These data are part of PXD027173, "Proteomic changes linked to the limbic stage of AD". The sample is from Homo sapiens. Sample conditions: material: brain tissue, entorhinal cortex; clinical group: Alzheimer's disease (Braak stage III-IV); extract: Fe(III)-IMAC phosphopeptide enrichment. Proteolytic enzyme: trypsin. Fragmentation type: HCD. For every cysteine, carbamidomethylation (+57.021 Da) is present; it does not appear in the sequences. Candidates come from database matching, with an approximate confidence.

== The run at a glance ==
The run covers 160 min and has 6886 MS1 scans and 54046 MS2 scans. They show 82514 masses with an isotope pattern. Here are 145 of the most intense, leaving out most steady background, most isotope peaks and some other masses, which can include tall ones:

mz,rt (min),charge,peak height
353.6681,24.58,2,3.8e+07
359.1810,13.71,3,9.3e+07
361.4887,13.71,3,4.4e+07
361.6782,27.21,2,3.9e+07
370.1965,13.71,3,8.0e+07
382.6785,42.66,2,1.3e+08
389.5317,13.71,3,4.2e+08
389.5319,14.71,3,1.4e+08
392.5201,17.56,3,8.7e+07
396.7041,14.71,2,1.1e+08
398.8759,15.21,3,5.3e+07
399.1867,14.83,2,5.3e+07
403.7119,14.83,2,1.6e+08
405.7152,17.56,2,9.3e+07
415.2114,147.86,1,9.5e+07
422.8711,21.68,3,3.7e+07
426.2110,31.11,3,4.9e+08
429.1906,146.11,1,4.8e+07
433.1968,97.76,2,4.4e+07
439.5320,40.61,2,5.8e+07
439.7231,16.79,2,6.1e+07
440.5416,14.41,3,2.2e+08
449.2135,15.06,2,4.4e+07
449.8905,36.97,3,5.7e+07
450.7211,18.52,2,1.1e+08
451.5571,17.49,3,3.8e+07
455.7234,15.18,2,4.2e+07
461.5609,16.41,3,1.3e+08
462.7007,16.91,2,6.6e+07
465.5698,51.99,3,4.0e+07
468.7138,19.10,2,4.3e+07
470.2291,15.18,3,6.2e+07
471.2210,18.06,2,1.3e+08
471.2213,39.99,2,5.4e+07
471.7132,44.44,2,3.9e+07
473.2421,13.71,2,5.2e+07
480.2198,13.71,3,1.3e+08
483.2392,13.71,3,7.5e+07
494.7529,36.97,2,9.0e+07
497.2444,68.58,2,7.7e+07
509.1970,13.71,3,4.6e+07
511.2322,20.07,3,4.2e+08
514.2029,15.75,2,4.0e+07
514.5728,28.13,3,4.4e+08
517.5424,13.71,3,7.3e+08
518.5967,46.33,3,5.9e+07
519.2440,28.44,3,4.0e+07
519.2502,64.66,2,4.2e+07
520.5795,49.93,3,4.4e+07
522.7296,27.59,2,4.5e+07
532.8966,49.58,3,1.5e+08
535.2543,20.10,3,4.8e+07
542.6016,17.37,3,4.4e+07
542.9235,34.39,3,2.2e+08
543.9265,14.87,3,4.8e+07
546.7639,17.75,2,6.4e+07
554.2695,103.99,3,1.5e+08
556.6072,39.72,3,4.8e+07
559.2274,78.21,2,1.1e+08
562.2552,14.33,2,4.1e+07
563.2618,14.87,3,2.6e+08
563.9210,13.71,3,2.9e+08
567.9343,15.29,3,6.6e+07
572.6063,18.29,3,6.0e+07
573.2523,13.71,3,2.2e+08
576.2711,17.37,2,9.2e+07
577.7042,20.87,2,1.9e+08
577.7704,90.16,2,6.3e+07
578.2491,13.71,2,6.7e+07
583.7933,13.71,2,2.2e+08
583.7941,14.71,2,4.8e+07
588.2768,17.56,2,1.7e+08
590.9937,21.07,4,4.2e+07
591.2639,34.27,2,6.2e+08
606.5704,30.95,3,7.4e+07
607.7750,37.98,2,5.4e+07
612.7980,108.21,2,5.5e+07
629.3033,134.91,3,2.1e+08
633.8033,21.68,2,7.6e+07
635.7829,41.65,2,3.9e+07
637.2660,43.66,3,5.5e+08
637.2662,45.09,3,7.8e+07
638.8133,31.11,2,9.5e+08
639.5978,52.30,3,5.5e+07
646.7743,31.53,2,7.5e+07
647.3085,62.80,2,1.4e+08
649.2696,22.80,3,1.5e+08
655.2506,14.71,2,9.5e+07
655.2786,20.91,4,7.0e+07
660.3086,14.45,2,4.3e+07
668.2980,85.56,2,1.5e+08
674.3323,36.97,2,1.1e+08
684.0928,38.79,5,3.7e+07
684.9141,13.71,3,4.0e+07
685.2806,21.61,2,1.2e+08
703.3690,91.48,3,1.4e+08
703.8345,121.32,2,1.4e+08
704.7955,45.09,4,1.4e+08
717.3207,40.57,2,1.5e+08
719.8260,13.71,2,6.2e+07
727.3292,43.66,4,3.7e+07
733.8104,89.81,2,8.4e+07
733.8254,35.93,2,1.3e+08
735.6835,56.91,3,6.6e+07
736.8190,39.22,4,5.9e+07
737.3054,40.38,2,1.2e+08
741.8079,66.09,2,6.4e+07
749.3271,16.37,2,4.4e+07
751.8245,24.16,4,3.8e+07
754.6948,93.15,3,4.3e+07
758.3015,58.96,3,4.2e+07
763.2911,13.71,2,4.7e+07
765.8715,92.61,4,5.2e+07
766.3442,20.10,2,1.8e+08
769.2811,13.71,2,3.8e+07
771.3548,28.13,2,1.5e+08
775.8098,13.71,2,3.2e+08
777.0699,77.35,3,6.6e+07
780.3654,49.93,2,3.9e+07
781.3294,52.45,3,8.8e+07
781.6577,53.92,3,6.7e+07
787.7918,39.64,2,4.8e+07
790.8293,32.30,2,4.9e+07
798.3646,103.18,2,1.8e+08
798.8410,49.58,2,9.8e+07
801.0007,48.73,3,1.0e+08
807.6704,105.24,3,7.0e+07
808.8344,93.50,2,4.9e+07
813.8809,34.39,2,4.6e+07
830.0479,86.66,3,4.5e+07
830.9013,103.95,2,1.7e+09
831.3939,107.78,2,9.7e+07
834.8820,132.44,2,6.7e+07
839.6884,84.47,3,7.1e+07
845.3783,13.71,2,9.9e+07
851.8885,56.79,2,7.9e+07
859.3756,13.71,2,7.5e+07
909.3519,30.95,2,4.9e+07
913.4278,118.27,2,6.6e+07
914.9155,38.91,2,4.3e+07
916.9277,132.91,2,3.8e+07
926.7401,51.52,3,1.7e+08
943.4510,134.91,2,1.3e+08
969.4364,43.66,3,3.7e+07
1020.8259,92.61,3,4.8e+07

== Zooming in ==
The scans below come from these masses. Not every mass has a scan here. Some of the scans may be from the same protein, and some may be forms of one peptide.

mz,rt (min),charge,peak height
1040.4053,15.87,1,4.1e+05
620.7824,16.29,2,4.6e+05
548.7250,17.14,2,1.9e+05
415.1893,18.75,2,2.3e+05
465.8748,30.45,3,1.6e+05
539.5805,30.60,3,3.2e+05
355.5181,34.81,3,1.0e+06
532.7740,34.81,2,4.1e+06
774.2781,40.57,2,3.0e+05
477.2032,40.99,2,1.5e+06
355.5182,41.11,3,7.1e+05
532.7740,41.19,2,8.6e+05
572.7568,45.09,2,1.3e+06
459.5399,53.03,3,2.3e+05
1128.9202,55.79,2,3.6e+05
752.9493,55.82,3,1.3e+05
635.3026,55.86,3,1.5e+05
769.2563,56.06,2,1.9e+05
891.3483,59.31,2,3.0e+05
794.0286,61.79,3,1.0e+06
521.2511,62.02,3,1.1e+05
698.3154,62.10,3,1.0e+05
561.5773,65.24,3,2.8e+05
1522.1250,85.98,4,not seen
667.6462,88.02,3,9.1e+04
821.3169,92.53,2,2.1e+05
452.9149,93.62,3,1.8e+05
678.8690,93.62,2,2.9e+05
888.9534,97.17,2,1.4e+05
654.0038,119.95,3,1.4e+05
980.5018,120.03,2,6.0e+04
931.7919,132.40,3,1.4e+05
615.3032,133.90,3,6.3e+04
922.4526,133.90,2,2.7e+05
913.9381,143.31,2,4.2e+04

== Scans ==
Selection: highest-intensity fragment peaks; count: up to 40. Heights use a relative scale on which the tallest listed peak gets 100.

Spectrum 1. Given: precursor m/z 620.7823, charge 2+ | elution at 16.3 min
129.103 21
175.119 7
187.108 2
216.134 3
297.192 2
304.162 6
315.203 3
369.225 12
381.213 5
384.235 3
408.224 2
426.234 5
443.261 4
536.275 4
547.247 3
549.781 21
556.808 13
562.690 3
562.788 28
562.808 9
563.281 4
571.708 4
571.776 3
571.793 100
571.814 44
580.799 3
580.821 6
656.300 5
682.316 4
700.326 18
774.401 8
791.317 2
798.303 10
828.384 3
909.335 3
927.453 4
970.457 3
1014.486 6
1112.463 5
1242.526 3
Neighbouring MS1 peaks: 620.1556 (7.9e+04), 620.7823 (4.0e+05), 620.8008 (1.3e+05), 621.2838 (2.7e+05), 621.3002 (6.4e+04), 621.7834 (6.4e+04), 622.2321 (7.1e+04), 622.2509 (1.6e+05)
Fragment annotation: 175.12 [y1], 187.11 [int SV], 216.13 [b2], 297.19 [b3-H2O], 304.16 [y2], 315.20 [b3], 426.23 [b4-NH3], 443.26 [b4], 571.79 [precursor-H3PO4^2], 700.33 [y6-H3PO4], 798.30 [y6], 828.38 [y7-H3PO4], 909.34 [y7-NH3], 927.45 [y8-H3PO4], 1014.49 [y9-H3PO4], 1112.46 [y9]
Suggested sequence: KSVQPTS(+79.97)EER
Est. probability: 0.60
Next best: KSVQPT(+79.97)SEER (prob. 0.40)

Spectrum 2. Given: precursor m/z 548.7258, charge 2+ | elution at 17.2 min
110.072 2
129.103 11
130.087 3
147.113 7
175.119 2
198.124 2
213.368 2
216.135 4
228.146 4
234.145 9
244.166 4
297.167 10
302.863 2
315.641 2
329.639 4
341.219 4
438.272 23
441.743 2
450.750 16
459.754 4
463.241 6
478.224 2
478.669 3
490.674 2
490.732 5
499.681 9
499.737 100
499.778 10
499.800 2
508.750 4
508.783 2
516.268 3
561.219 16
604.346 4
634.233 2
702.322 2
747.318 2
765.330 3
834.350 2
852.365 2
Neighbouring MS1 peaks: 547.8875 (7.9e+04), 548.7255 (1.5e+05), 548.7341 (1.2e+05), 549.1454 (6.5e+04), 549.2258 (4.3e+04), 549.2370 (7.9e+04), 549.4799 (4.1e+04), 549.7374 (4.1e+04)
Fragment annotation: 129.10 [y1-H2O], 130.09 [y1-NH3], 147.11 [y1], 216.14 [y2-H2O], 234.15 [y2], 499.74 [precursor-H3PO4^2], 765.33 [b7-H3PO4], 852.37 [b8-H3PO4]
Suggested sequence: S(+79.97)RSAS(+79.97)TISK
Est. probability: 0.25
Next best: S(+79.97)RS(+79.97)ASTISK (prob. 0.25); S(+79.97)RSAST(+79.97)ISK (prob. 0.20)

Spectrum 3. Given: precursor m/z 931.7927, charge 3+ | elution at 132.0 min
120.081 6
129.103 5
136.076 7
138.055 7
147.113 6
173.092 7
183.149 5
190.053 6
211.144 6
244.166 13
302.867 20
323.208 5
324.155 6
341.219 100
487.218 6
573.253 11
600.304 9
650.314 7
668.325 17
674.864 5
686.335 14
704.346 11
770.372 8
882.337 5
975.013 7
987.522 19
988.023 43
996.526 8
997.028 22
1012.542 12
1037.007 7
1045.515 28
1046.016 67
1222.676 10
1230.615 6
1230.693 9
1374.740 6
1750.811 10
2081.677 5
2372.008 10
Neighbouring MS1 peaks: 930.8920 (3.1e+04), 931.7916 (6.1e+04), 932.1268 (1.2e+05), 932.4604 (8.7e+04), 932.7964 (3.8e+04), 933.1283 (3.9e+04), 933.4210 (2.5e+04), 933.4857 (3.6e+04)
Fragment annotation: 129.10 [y1-H2O], 136.08 [imm. Y], 147.11 [y1], 173.09 [b2], 183.15 [int LP-CO], 211.14 [int LP], 244.17 [y2], 323.21 [y3-H2O], 324.16 [int PPE], 341.22 [y3], 487.22 [int PPEY], 573.25 [b6-H2O], 600.30 [int PPEYL], 686.34 [b7-H2O], 704.35 [b7], 996.53 [y18-H3PO4^2], 1012.54 [y9], 1037.01 [y18-NH3^2], 1045.52 [y18^2], 1046.02 [y18^2 isotope], 1222.68 [y11]
Suggested sequence: ATSTTELPPEYLTS(+79.97)PLSQQSQLPPK
Est. probability: 0.70
Next best: ATSTTELPPEYLT(+79.97)SPLSQQSQLPPK (prob. 0.15)

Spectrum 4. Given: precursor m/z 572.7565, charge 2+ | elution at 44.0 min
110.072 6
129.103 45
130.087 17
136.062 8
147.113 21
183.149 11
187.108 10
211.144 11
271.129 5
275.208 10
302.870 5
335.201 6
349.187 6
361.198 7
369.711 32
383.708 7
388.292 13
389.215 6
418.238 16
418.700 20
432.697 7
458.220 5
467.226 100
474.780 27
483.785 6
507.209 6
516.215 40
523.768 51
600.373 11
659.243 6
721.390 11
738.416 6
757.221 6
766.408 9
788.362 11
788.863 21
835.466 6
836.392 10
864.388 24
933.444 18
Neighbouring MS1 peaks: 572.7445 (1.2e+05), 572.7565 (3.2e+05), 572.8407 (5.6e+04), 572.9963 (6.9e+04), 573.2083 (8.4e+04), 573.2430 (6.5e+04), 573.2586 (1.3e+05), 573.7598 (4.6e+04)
Fragment annotation: 129.10 [y1-H2O], 130.09 [y1-NH3], 147.11 [y1], 183.15 [a2], 211.14 [b2], 275.21 [y2], 335.20 [y6-H3PO4^2], 388.29 [y3], 418.70 [y7-H3PO4^2], 467.23 [y8-H3PO4^2], 507.21 [y8-H2O^2], 516.22 [y8^2], 523.77 [precursor-H3PO4^2], 600.37 [y5], 659.24 [b6-H3PO4], 757.22 [b6], 836.39 [y7-H3PO4], 933.44 [y8-H3PO4]
Suggested sequence: IPS(+79.97)S(+79.97)PDLKK
Est. probability: 0.99

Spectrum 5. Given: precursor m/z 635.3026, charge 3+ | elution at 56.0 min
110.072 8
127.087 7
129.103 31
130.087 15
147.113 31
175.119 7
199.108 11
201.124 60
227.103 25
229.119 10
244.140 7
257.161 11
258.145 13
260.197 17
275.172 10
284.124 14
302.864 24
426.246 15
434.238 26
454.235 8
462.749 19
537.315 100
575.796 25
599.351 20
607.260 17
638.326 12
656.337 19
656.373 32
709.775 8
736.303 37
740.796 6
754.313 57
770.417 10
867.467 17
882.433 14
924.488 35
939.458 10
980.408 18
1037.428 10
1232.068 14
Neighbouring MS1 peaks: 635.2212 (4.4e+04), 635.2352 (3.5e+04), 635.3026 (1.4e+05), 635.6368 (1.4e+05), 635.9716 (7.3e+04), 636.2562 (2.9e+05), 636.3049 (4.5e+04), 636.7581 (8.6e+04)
Fragment annotation: 129.10 [y1-H2O], 130.09 [y1-NH3], 147.11 [y1], 199.11 [int EP-CO], 227.10 [int EP], 244.14 [b2], 257.16 [y2-H2O], 258.15 [y2-NH3], 275.17 [y2], 284.12 [int PEG], 426.25 [b4-H3PO4], 434.24 [y8^2], 454.24 [y9-NH3^2], 462.75 [y9^2], 575.80 [y11^2], 599.35 [y5], 607.26 [b5-H2O], 656.34 [b6-H3PO4], 656.37 [y6], 736.30 [b6-H2O], 754.31 [b6], 770.42 [y7], 867.47 [y8], 882.43 [b8-H3PO4], 924.49 [y9], 939.46 [b9-H3PO4], 980.41 [b8], 1037.43 [b9]
Suggested sequence: RSS(+79.97)ITEPEGPNGPNIQK
Est. probability: 0.90
Next best: RS(+79.97)SITEPEGPNGPNIQK (prob. 0.10)

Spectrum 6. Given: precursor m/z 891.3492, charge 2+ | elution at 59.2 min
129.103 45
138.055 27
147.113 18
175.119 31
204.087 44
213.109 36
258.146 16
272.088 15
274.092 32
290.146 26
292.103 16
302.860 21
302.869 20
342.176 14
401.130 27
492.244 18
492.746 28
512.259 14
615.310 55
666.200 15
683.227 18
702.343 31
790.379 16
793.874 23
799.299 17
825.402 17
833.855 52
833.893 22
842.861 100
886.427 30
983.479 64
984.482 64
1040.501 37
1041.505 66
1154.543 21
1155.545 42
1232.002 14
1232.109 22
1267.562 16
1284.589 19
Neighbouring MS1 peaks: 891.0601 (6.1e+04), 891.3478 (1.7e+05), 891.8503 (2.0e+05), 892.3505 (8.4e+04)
Fragment annotation: 175.12 [y1], 272.09 [b3-H3PO4], 290.15 [y2], 401.13 [b4-H3PO4], 492.24 [y9^2], 615.31 [y5], 702.34 [y6], 886.43 [y8], 983.48 [y9], 984.48 [y9 isotope], 1040.50 [y10], 1154.54 [y11]
Suggested sequence: S(+79.97)SDEENGPPSSPDLDR
Est. probability: 0.50
Next best: SS(+79.97)DEENGPPSSPDLDR (prob. 0.45)

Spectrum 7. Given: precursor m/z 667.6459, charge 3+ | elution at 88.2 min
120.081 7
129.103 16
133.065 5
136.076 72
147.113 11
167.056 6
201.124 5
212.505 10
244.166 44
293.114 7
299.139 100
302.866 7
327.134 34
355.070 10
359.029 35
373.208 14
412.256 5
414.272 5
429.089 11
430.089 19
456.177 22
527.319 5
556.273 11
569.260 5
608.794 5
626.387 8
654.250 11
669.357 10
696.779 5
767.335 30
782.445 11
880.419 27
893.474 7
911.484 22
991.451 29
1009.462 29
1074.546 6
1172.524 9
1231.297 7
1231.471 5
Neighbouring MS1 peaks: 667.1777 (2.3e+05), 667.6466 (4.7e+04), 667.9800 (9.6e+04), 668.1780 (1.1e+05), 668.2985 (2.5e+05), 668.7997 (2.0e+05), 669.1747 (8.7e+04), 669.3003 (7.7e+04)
Fragment annotation: 120.08 [imm. F], 129.10 [y1-H2O], 147.11 [y1], 244.17 [y2], 414.27 [y4], 527.32 [b5], 626.39 [b6]
Suggested sequence: KVVEAVNSDSDS(+79.97)EFGIPK
Est. probability: 0.30
Next best: KVVEAVNSDS(+79.97)DSEFGIPK (prob. 0.30); KVVEAVNS(+79.97)DSDSEFGIPK (prob. 0.25)

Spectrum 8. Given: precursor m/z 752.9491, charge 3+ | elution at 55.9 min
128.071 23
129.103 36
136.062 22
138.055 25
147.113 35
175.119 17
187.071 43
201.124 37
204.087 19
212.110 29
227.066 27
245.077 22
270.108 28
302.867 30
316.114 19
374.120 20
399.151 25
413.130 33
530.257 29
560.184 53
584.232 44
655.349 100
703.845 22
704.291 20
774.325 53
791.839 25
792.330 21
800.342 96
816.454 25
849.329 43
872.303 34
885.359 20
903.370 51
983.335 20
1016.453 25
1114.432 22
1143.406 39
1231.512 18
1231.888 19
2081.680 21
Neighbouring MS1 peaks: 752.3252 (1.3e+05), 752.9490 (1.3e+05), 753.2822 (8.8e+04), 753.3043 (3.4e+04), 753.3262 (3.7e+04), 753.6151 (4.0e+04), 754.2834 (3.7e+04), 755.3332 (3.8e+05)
Fragment annotation: 129.10 [y1-H2O], 147.11 [y1], 187.07 [int EG], 227.07 [b2-H2O], 245.08 [b2], 270.11 [int PGD], 316.11 [int EGE], 374.12 [b3], 399.15 [int EPGD], 413.13 [b4-H2O], 530.26 [y5-H3PO4], 560.18 [b5], 584.23 [int PGDEGQ], 774.33 [y7-H3PO4], 800.34 [y15-H3PO4^2], 849.33 [y15^2], 872.30 [y7], 903.37 [y8-H3PO4], 983.34 [y8-H2O], 1016.45 [y9-H3PO4], 1114.43 [y9], 1143.41 [b11]
Suggested sequence: EDEGEPGDEGQLEDEGS(+79.97)QEK
Est. probability: 0.90

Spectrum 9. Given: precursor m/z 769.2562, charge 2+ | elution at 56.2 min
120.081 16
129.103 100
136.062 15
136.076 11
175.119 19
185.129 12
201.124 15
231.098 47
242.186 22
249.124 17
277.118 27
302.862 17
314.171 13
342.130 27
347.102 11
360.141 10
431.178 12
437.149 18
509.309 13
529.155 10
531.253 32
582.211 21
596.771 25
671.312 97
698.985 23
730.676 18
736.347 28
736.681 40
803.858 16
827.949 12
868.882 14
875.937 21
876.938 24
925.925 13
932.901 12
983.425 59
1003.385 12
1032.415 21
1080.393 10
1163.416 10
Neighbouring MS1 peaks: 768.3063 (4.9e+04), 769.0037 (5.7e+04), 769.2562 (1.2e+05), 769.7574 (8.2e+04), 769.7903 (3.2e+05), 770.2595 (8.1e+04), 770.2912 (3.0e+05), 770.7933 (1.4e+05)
Fragment annotation: 120.08 [imm. F], 231.10 [y2-H3PO4], 249.12 [a2], 277.12 [b2], 347.10 [int ECG], 360.14 [y3-H3PO4], 431.18 [y4-H3PO4], 437.15 [b3], 529.16 [y4], 1003.39 [y10-H3PO4], 1080.39 [b10], 1163.42 [y11-H3PO4]
Suggested sequence: FECGEGEEAAET(+79.97)E
Est. probability: 0.90

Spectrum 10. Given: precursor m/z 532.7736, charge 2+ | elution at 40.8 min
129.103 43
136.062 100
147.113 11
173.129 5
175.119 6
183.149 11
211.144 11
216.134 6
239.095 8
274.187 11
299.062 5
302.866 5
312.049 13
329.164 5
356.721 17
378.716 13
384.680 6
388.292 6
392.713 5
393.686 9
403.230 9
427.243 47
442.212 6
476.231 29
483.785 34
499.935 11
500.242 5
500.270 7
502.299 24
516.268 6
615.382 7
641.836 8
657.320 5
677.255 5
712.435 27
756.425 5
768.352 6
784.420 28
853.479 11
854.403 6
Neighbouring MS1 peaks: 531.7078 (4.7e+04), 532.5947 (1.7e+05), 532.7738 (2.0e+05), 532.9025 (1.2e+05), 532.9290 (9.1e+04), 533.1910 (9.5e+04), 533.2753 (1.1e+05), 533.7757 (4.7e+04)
Against scan 4, this peptide measures about 79.97 Da lighter. The peaks in common include scan 4's b2, y1 and y3. Shifted by that mass, divided by the ion's charge: scan 4's b6 to 677.26, y8^2 to 476.23.
Fragment annotation: 129.10 [y1-H2O], 147.11 [y1], 183.15 [a2], 211.14 [b2], 378.72 [y7-H3PO4^2], 388.29 [y3], 427.24 [y8-H3PO4^2], 476.23 [y8^2], 483.79 [precursor-H3PO4^2], 677.26 [b6], 756.43 [y7-H3PO4], 853.48 [y8-H3PO4], 854.40 [y7]
Suggested sequence: IPSS(+79.97)PDLKK
Est. probability: 0.60
Next best: IPS(+79.97)SPDLKK (prob. 0.40)

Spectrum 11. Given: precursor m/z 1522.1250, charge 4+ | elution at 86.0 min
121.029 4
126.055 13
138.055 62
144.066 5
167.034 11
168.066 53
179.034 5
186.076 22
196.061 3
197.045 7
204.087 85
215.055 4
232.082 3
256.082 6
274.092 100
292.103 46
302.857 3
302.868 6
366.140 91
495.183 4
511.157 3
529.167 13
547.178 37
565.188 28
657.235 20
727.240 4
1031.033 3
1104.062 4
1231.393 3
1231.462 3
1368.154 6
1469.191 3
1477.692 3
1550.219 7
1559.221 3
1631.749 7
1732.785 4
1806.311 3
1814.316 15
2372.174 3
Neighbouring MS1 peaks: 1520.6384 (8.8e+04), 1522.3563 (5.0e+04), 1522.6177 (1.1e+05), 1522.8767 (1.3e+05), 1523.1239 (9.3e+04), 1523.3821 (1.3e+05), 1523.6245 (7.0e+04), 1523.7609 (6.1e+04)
Fragment annotation: nothing assigned
Suggested sequence: unknown

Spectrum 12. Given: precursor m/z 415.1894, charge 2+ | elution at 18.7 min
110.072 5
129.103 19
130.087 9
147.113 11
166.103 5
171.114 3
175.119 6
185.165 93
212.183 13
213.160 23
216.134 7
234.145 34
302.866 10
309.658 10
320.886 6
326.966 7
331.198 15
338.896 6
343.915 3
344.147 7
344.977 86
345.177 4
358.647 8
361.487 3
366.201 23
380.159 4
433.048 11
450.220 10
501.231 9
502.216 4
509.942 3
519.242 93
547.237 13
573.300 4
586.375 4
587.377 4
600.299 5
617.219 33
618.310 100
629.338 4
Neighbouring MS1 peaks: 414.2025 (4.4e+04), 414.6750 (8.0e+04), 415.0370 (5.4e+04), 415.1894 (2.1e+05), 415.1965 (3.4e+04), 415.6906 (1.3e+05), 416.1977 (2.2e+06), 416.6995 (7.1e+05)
Fragment annotation: 129.10 [y1-H2O], 130.09 [y1-NH3], 147.11 [y1], 185.17 [a2], 213.16 [b2], 216.13 [y2-H2O], 234.15 [y2], 309.66 [y6-H3PO4^2], 345.18 [y3-H2O], 358.65 [y6^2], 366.20 [precursor-H3PO4^2], 380.16 [b3], 450.22 [y4], 519.24 [y5-H3PO4], 617.22 [y5], 618.31 [y6-H3PO4]
Suggested sequence: LVS(+79.97)SESK
Est. probability: 0.99

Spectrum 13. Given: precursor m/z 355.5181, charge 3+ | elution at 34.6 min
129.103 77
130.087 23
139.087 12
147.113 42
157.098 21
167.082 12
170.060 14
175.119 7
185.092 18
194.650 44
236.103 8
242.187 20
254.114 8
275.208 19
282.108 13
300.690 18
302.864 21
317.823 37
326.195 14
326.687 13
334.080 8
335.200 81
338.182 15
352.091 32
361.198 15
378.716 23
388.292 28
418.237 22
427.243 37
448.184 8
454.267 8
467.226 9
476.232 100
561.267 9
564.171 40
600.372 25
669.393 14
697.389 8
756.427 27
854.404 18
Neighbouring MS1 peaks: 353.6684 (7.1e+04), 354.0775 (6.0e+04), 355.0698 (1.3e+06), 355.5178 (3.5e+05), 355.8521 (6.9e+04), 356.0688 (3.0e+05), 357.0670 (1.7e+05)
Relative to scan 4, the neutral mass is about 79.97 Da lighter. The peaks in common include that scan's y1, y2, y3 and y5. Moved by the same mass, divided by the ion's charge: that scan's y8^2 to 476.23.
Fragment annotation: 129.10 [y1-H2O], 130.09 [y1-NH3], 147.11 [y1], 157.10 [int PS-CO], 167.08 [int PS-H2O], 185.09 [int PS], 194.65 [y3^2], 242.19 [int LK], 275.21 [y2], 300.69 [y5^2], 317.82 [y8^3], 334.08 [int PSS(+79.97)-H2O], 335.20 [y6-H3PO4^2], 352.09 [int PSS(+79.97)], 378.72 [y7-H3PO4^2], 388.29 [y3], 427.24 [y8-H3PO4^2], 454.27 [int PDLK], 467.23 [y8-H2O^2], 476.23 [y8^2], 564.17 [int PSS(+79.97)PD], 600.37 [y5], 669.39 [y6-H3PO4], 756.43 [y7-H3PO4], 854.40 [y7]
Suggested sequence: IPSS(+79.97)PDLKK
Est. probability: 0.98

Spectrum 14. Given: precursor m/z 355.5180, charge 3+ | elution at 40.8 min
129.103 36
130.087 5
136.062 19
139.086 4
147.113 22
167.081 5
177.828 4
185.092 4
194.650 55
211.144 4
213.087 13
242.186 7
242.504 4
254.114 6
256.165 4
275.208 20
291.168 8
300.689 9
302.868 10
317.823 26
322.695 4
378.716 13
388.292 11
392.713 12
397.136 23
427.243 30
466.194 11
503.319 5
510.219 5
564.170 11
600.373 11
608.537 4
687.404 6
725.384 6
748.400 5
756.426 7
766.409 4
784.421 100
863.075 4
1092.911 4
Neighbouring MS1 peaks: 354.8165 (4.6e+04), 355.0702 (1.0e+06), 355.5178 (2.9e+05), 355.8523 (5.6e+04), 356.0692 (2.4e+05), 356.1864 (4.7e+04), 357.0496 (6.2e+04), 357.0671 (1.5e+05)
The same precursor as scan 13, but 6 min later. A modification may sit on another residue here, which would move the fragments between the two sites. Shared peaks include that scan's y1, y2, y3, y3^2, y5, y5^2 and y8^3.
Fragment annotation: 129.10 [y1-H2O], 130.09 [y1-NH3], 147.11 [y1], 194.65 [y3^2], 211.14 [b2], 275.21 [y2], 300.69 [y5^2], 317.82 [y8^3], 378.72 [y7-H3PO4^2], 388.29 [y3], 427.24 [y8-H3PO4^2], 503.32 [y4], 564.17 [int PS(+79.97)SPD], 600.37 [y5], 687.40 [y6], 756.43 [y7-H3PO4]
Suggested sequence: IPS(+79.97)SPDLKK
Est. probability: 0.90
Next best: IPSS(+79.97)PDLKK (prob. 0.05)

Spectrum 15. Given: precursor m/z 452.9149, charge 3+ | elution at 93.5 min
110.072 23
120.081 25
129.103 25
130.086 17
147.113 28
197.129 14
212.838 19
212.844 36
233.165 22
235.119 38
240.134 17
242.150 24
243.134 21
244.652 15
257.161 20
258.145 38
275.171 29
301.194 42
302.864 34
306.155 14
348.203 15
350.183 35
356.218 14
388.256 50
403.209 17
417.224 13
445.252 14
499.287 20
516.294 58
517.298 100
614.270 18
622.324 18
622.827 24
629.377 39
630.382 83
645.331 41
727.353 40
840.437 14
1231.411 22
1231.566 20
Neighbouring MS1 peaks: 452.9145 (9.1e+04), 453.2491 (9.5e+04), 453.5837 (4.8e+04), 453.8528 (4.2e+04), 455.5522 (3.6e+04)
Fragment annotation: 110.07 [imm. H], 129.10 [y1-H2O], 130.09 [y1-NH3], 147.11 [y1], 235.12 [int PH], 242.15 [int IQ], 243.13 [int LE], 257.16 [y2-H2O], 258.15 [y2-NH3], 275.17 [y2], 348.20 [b3], 356.22 [int LLE], 388.26 [y3], 417.22 [b4-H3PO4], 499.29 [y4-H2O], 516.29 [b5-H3PO4], 517.30 [y4], 614.27 [b5], 622.32 [y10^2], 622.83 [y10^2 isotope], 629.38 [b6-H3PO4], 630.38 [y5], 727.35 [b6], 840.44 [b7]
Suggested sequence: LPHS(+79.97)VLLEIQK
Est. probability: 0.99

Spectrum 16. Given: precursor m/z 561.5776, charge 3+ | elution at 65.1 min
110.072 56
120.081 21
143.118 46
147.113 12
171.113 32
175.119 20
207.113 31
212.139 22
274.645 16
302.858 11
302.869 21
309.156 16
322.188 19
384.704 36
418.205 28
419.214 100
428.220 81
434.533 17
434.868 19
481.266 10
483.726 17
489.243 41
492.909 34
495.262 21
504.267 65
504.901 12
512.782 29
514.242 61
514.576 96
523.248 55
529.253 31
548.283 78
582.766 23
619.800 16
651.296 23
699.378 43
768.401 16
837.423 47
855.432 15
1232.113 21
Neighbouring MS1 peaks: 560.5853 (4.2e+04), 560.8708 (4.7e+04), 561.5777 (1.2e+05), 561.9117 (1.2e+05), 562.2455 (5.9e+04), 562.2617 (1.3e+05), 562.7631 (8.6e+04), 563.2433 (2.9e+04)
Fragment annotation: 110.07 [imm. H], 120.08 [imm. F], 175.12 [y1], 274.65 [y4^2], 322.19 [y2], 434.53 [y10^3], 434.87 [y10^3 isotope], 548.28 [y4], 582.77 [y9^2], 651.30 [y10^2]
Suggested sequence: TS(+79.97)IHNFM(+15.99)AHPEFR
Est. probability: 0.45
Next best: T(+79.97)SIHNFM(+15.99)AHPEFR (prob. 0.40)

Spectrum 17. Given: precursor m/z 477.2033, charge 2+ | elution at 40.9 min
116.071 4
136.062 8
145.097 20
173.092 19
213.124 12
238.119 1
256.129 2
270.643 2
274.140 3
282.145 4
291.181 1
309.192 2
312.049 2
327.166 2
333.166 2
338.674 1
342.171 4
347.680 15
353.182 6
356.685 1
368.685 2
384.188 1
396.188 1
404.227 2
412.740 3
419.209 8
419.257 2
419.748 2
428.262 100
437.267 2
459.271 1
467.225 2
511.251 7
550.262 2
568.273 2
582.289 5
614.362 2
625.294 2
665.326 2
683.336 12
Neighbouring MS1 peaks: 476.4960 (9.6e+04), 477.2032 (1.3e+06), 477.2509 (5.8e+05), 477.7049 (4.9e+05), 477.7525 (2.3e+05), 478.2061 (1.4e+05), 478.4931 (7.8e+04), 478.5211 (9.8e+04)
Fragment annotation: 116.07 [y1], 145.10 [a2], 173.09 [b2], 213.12 [y2], 256.13 [b3-H2O], 274.14 [b3], 282.15 [y3-H3PO4], 327.17 [b4-H2O], 353.18 [y4-H3PO4], 384.19 [b5-H2O], 511.25 [y6-H3PO4], 582.29 [y7-H3PO4], 683.34 [y8-H3PO4]
Suggested sequence: TATAGTAS(+79.97)PP
Est. probability: 0.98

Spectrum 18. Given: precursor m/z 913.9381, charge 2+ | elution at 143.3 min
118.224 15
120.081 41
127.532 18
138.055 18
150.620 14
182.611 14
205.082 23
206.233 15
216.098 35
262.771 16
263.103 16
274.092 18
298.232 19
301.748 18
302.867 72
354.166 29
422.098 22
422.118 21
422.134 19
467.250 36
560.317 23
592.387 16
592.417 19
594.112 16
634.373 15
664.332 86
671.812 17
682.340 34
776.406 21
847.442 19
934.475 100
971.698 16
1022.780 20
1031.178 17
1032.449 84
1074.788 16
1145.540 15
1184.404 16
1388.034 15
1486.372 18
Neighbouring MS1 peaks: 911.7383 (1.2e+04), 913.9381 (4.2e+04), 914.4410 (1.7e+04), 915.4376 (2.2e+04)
Fragment annotation: 120.08 [imm. F], 216.10 [int NT], 354.17 [b3], 467.25 [b4], 560.32 [y6], 664.33 [b6-H2O], 671.81 [y13-H2O^2], 682.34 [b6], 776.41 [y8-H3PO4], 847.44 [y9-H3PO4], 934.48 [y10-H3PO4], 1032.45 [y10], 1145.54 [y11]
Suggested sequence: (-17.03)-QIEINTISAS(+79.97)FGGLASR
Est. probability: 0.80
Next best: (-17.03)-QIEINTISASFGGLAS(+79.97)R (prob. 0.05)

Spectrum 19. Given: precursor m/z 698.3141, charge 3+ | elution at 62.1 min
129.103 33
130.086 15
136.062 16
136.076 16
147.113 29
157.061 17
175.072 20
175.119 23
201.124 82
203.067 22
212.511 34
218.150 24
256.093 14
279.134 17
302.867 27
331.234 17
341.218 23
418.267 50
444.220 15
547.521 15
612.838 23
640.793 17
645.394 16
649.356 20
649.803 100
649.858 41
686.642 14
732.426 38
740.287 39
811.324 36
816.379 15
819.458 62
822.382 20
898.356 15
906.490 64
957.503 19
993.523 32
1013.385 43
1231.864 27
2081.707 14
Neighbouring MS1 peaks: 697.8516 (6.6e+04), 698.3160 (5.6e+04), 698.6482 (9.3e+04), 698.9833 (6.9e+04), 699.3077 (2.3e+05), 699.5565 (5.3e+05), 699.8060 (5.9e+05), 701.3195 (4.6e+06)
Fragment annotation: 129.10 [y1-H2O], 130.09 [y1-NH3], 147.11 [y1], 157.06 [int SS-H2O], 175.07 [int SS], 201.12 [y2-NH3], 203.07 [int SD], 218.15 [y2], 331.23 [y3], 418.27 [y4], 645.39 [y6], 732.43 [y7], 740.29 [b6], 811.32 [b7], 819.46 [y8], 898.36 [b8], 906.49 [y9], 993.52 [y10], 1013.39 [b9]
Suggested sequence: KS(+79.97)SELDASDSSSSSNLSLAK
Est. probability: 0.55
Next best: KSS(+79.97)ELDASDSSSSSNLSLAK (prob. 0.45)

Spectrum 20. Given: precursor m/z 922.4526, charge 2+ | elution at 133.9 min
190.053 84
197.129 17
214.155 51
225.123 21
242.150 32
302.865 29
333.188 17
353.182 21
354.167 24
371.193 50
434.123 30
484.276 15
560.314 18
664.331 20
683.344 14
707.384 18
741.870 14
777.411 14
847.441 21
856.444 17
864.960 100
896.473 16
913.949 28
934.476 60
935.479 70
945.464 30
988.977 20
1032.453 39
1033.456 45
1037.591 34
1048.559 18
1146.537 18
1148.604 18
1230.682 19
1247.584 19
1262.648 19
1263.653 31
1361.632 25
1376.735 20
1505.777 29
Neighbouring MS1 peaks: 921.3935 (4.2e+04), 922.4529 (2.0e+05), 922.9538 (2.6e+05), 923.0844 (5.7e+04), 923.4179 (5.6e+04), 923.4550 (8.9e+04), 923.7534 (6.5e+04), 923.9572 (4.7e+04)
Fragment annotation: 214.16 [a2], 225.12 [b2-NH3], 242.15 [b2], 333.19 [y3], 353.18 [b3-H2O], 354.17 [b3-NH3], 371.19 [b3], 484.28 [b4], 560.31 [y6], 707.38 [y7], 847.44 [y9-H3PO4], 934.48 [y10-H3PO4], 935.48 [y10-H3PO4 isotope], 1032.45 [y10], 1033.46 [y10 isotope], 1148.60 [y12-H3PO4], 1262.65 [y13-H3PO4]
Suggested sequence: QIEINTISAS(+79.97)FGGLASR
Est. probability: 0.95

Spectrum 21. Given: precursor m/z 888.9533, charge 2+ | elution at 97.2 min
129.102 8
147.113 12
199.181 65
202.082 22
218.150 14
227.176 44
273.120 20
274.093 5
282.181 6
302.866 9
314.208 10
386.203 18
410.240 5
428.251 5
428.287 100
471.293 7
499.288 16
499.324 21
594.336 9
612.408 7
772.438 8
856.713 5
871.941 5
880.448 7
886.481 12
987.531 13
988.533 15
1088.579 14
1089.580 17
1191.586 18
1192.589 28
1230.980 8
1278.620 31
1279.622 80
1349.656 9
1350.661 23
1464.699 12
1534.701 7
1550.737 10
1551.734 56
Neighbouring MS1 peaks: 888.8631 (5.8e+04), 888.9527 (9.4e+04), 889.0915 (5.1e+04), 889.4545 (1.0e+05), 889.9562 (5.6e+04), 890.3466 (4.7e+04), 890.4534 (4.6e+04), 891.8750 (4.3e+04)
Fragment annotation: 129.10 [y1-H2O], 147.11 [y1], 202.08 [b2], 314.21 [y3-NH3], 410.24 [b4-H2O], 428.25 [b4], 880.45 [precursor-NH3^2], 1088.58 [y9], 1089.58 [y9 isotope], 1349.66 [y11]
Suggested sequence: NSLLNM(+15.99)ICQQVEAIK
Est. probability: 0.65

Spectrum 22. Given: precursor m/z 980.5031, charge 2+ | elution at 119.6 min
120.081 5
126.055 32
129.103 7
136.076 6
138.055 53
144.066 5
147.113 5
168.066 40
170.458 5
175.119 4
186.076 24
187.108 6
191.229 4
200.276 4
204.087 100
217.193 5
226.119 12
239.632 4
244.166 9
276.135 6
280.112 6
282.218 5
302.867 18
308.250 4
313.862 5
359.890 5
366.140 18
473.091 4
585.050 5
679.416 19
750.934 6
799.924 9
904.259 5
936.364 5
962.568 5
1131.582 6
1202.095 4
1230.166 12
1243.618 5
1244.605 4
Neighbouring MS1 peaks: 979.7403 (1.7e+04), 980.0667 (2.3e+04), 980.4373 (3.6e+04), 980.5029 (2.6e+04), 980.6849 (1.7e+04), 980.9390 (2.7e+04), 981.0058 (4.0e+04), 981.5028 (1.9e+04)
Fragment annotation: 120.08 [imm. F], 129.10 [y1-H2O], 147.11 [y1], 244.17 [y2], 276.14 [b2], 679.42 [y6], 962.57 [y9-H3PO4], 1131.58 [y10]
Suggested sequence: FQSPQIQATIS(+79.97)PPLQPK
Est. probability: 0.80
Next best: FQSPQIQAT(+79.97)ISPPLQPK (prob. 0.10)

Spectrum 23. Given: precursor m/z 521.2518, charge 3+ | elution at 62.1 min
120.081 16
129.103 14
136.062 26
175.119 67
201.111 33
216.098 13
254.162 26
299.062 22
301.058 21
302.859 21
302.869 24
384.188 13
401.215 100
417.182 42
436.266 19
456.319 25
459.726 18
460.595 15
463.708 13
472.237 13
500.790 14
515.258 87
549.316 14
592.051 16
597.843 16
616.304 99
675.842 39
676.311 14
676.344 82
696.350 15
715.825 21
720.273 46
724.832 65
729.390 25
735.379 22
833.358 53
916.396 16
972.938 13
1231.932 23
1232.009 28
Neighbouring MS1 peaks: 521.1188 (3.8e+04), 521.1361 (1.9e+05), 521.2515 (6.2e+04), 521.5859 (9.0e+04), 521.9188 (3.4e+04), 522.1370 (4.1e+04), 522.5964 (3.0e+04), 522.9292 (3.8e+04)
Fragment annotation: 175.12 [y1], 201.11 [y3^2], 216.10 [int TN], 254.16 [int PR], 384.19 [y3-NH3], 401.22 [y3], 417.18 [b7^2], 436.27 [b4-H3PO4], 515.26 [y4], 616.30 [y5], 675.84 [y12-H3PO4^2], 676.31 [y11^2], 715.83 [y12-H2O^2], 720.27 [int PRS(+79.97)PSD], 724.83 [y12^2], 729.39 [y6], 735.38 [b7-H3PO4], 833.36 [b7]
Suggested sequence: IPRS(+79.97)PSDLTNPER
Est. probability: 0.95

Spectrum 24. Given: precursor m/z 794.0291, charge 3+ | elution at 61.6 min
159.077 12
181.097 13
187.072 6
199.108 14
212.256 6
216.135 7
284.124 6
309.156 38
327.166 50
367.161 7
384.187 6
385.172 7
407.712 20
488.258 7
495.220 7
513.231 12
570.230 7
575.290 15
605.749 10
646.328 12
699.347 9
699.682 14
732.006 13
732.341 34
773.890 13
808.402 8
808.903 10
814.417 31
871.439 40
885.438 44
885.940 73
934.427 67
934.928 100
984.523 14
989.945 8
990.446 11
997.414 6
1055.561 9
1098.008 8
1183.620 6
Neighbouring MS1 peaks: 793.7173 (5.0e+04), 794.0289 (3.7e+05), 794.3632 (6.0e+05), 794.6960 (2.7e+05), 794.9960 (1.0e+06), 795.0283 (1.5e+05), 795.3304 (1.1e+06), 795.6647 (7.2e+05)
Fragment annotation: 159.08 [a2], 181.10 [int PT-H2O], 187.07 [b2], 199.11 [int PT], 284.12 [b3], 309.16 [int PTQ-H2O], 327.17 [int PTQ], 367.16 [b4-H2O], 384.19 [int TQPG], 385.17 [b4], 407.71 [y9^2], 488.26 [y5], 495.22 [b5-H2O], 513.23 [b5], 575.29 [y6], 646.33 [y7], 699.35 [y8-H2O], 732.01 [y22^3], 773.89 [y16^2], 808.40 [y17-H3PO4^2], 808.90 [y17-H3PO4^2 isotope], 814.42 [y9], 871.44 [y10], 885.44 [y19-H3PO4^2], 885.94 [y19-H3PO4^2 isotope], 934.43 [y19^2], 934.93 [y19^2 isotope], 984.52 [y11], 989.95 [y20-NH3^2], 990.45 [y20-NH3^2 isotope], 1055.56 [y12], 1183.62 [y13]
Suggested sequence: DAPTQPGS(+79.97)PEHQALGPAASGAQGR
Est. probability: 0.99

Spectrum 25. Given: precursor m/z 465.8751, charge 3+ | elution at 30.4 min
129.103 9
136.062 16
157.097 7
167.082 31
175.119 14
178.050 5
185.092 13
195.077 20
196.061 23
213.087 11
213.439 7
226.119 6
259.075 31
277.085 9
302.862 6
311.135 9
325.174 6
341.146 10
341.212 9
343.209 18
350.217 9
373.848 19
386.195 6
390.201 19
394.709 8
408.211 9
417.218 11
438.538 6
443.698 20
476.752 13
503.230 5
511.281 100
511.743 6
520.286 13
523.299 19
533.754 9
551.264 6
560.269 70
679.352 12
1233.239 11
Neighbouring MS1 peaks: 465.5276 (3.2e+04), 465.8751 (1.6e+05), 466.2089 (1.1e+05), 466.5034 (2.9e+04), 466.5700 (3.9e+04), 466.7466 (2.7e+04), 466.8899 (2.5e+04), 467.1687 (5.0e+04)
Fragment annotation: 175.12 [y1], 213.09 [b2-CH4SO], 226.12 [int PQ], 259.08 [b2-H2O], 277.09 [b2], 341.15 [int PQD], 341.21 [y6-H3PO4^2], 343.21 [y3], 373.85 [y9^3], 390.20 [y6^2], 503.23 [y8-NH3^2], 511.28 [y9-H3PO4^2], 511.74 [y8^2], 551.26 [y9-H2O^2], 560.27 [y9^2]
Suggested sequence: EM(+15.99)PQDLRS(+79.97)PAR
Est. probability: 0.99

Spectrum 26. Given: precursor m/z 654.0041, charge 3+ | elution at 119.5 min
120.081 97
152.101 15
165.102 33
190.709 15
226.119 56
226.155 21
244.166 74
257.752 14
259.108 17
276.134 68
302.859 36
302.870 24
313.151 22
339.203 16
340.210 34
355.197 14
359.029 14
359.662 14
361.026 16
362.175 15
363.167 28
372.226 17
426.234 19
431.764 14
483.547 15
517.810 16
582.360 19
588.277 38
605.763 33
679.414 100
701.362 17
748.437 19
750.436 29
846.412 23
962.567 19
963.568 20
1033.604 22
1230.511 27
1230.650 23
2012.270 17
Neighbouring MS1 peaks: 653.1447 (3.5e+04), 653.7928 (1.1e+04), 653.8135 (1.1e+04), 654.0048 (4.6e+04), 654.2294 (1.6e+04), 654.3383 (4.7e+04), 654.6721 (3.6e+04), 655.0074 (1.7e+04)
Fragment annotation: 120.08 [imm. F], 226.12 [int PQ], 226.16 [y2-H2O], 244.17 [y2], 259.11 [b2-NH3], 276.13 [b2], 313.15 [int QSP], 339.20 [int PQI], 340.21 [y6^2], 355.20 [y3-NH3], 363.17 [b3], 372.23 [y3], 426.23 [int SPQI], 582.36 [y5], 588.28 [b5], 679.41 [y6], 701.36 [b6], 748.44 [y7-H3PO4], 750.44 [y14-H3PO4^2], 846.41 [y7], 962.57 [y9-H3PO4], 963.57 [y9-H3PO4 isotope], 1033.60 [y10-H3PO4]
Suggested sequence: FQSPQIQATIS(+79.97)PPLQPK
Est. probability: 0.99

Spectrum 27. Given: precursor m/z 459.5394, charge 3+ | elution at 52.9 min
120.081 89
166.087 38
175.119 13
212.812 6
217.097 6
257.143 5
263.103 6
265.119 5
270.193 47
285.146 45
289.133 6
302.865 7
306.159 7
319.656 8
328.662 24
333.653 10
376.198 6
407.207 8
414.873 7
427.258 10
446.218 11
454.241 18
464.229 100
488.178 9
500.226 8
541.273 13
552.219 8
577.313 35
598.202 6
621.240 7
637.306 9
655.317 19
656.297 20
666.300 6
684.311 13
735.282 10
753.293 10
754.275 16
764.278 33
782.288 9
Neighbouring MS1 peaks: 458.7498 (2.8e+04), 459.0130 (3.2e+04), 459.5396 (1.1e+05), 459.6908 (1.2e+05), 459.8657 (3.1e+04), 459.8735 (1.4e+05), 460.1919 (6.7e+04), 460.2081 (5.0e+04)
Fragment annotation: 175.12 [y1], 265.12 [a2], 289.13 [y2-NH3], 306.16 [y2], 407.21 [y3], 446.22 [y4-H2O], 464.23 [y4], 577.31 [y5], 598.20 [b4-H2O], 782.29 [b6-H2O]
Suggested sequence: EYRS(+79.97)PSLGTMR
Est. probability: 0.80
Next best: EY(+79.97)RSPSLGTMR (prob. 0.15)

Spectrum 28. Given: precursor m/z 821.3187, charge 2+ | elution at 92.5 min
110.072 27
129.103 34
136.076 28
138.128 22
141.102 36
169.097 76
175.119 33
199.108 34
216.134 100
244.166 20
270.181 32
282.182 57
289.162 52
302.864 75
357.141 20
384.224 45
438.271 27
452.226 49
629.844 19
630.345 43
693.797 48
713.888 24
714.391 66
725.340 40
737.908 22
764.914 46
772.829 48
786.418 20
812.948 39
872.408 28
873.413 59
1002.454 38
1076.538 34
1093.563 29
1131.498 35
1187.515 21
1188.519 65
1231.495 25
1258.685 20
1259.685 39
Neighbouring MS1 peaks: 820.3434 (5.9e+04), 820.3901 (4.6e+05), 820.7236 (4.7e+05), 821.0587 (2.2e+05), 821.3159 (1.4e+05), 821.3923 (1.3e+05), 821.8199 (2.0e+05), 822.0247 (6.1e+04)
Fragment annotation: 136.08 [imm. Y], 175.12 [y1], 289.16 [y2], 357.14 [b4-H3PO4], 452.23 [y3], 725.34 [y5], 872.41 [y6], 1187.52 [y9]
Suggested sequence: S(+79.97)ASEGEEFCIYNR
Est. probability: 0.60
Next best: SAS(+79.97)EGEEFCIYNR (prob. 0.35)

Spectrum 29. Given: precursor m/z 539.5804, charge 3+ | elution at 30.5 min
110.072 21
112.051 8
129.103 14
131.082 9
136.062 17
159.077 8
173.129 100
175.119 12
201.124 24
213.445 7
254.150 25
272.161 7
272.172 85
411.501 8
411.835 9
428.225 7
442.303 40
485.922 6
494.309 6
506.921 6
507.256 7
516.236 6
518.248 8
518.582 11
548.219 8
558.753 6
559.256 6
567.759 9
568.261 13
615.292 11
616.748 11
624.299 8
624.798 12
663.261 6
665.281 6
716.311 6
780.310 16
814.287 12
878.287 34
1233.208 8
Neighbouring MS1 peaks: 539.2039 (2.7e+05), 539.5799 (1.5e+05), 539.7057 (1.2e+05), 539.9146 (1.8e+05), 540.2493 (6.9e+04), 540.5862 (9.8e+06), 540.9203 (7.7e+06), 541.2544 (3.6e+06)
Fragment annotation: 110.07 [imm. H], 131.08 [a2], 159.08 [b2], 175.12 [y1], 254.15 [b3-H2O], 272.16 [b3], 272.17 [y2], 428.23 [y4-H3PO4], 506.92 [precursor-H3PO4^3], 507.26 [precursor-H3PO4^3 isotope], 518.25 [precursor-CH4SO^3], 518.58 [precursor-CH4SO^3 isotope], 548.22 [y9^2], 567.76 [y10-H3PO4^2], 568.26 [y10-H3PO4^2 isotope], 616.75 [y10^2], 624.30 [b12-H3PO4^2], 624.80 [b12-H3PO4^2 isotope], 663.26 [y5]
Suggested sequence: ASLLHSM(+15.99)PTHSS(+79.97)PR
Est. probability: 0.90
Next best: ASLLHSM(+15.99)PTHS(+79.97)SPR (prob. 0.10)

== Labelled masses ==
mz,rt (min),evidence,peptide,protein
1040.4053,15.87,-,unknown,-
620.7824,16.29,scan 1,KSVQPTS(+79.97)EER (site uncertain),SEPTIN9
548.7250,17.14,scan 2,S(+79.97)RSAS(+79.97)TISK (only a guess),"KCNA2, if the peptide is right"
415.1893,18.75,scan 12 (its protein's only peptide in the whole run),LVS(+79.97)SESK,WFS1 (rests on one peptide)
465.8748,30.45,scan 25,EM(+15.99)PQDLRS(+79.97)PAR,SGTA
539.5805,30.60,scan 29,ASLLHSM(+15.99)PTHSS(+79.97)PR (site uncertain),CLASP2
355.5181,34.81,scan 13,IPSS(+79.97)PDLKK,KCNA2
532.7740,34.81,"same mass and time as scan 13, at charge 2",IPSS(+79.97)PDLKK,KCNA2
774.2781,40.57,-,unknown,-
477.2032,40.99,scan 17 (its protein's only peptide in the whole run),TATAGTAS(+79.97)PP,MGLL (rests on one peptide)
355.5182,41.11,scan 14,IPS(+79.97)SPDLKK (site uncertain),KCNA2
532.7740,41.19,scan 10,IPSS(+79.97)PDLKK (site uncertain),KCNA2
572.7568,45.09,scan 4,IPS(+79.97)S(+79.97)PDLKK,KCNA2
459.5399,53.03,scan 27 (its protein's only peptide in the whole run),EYRS(+79.97)PSLGTMR (site uncertain),FN3K (rests on one peptide)
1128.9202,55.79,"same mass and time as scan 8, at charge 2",EDEGEPGDEGQLEDEGS(+79.97)QEK,TCEAL3
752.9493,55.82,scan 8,EDEGEPGDEGQLEDEGS(+79.97)QEK,TCEAL3
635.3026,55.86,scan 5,RSS(+79.97)ITEPEGPNGPNIQK (site uncertain),TP53BP2
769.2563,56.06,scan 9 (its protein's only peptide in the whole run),FECGEGEEAAET(+79.97)E,TSFM (rests on one peptide)
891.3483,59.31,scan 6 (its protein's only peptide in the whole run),S(+79.97)SDEENGPPSSPDLDR (site uncertain),AKT1S1 (rests on one peptide)
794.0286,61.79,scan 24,DAPTQPGS(+79.97)PEHQALGPAASGAQGR,DDN
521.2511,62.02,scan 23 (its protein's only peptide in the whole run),IPRS(+79.97)PSDLTNPER,PDE4C (rests on one peptide)
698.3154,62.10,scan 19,KS(+79.97)SELDASDSSSSSNLSLAK (site uncertain),MARK3
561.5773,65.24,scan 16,TS(+79.97)IHNFM(+15.99)AHPEFR (site uncertain),ATP2B2
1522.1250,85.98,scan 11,unknown,-
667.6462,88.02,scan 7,KVVEAVNSDSDS(+79.97)EFGIPK (site uncertain),TOP2B
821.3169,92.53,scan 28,S(+79.97)ASEGEEFCIYNR (site uncertain),SYNGR1
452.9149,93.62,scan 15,LPHS(+79.97)VLLEIQK,PSAT1
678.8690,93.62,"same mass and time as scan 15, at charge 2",LPHS(+79.97)VLLEIQK,PSAT1
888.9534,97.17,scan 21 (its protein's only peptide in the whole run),NSLLNM(+15.99)ICQQVEAIK (uncertain),"RGPD5 (or a close relative), if the peptide is right (rests on one peptide)"
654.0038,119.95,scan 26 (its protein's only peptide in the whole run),FQSPQIQATIS(+79.97)PPLQPK,DHX29 (rests on one peptide)
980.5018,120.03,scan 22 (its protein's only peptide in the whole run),FQSPQIQATIS(+79.97)PPLQPK (site uncertain),DHX29 (rests on one peptide)
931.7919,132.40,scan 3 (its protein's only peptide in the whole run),ATSTTELPPEYLTS(+79.97)PLSQQSQLPPK (site uncertain),HGS (rests on one peptide)
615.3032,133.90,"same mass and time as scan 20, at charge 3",QIEINTISAS(+79.97)FGGLASR,GSS
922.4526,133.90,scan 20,QIEINTISAS(+79.97)FGGLASR,GSS
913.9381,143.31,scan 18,(-17.03)-QIEINTISAS(+79.97)FGGLASR (site uncertain),GSS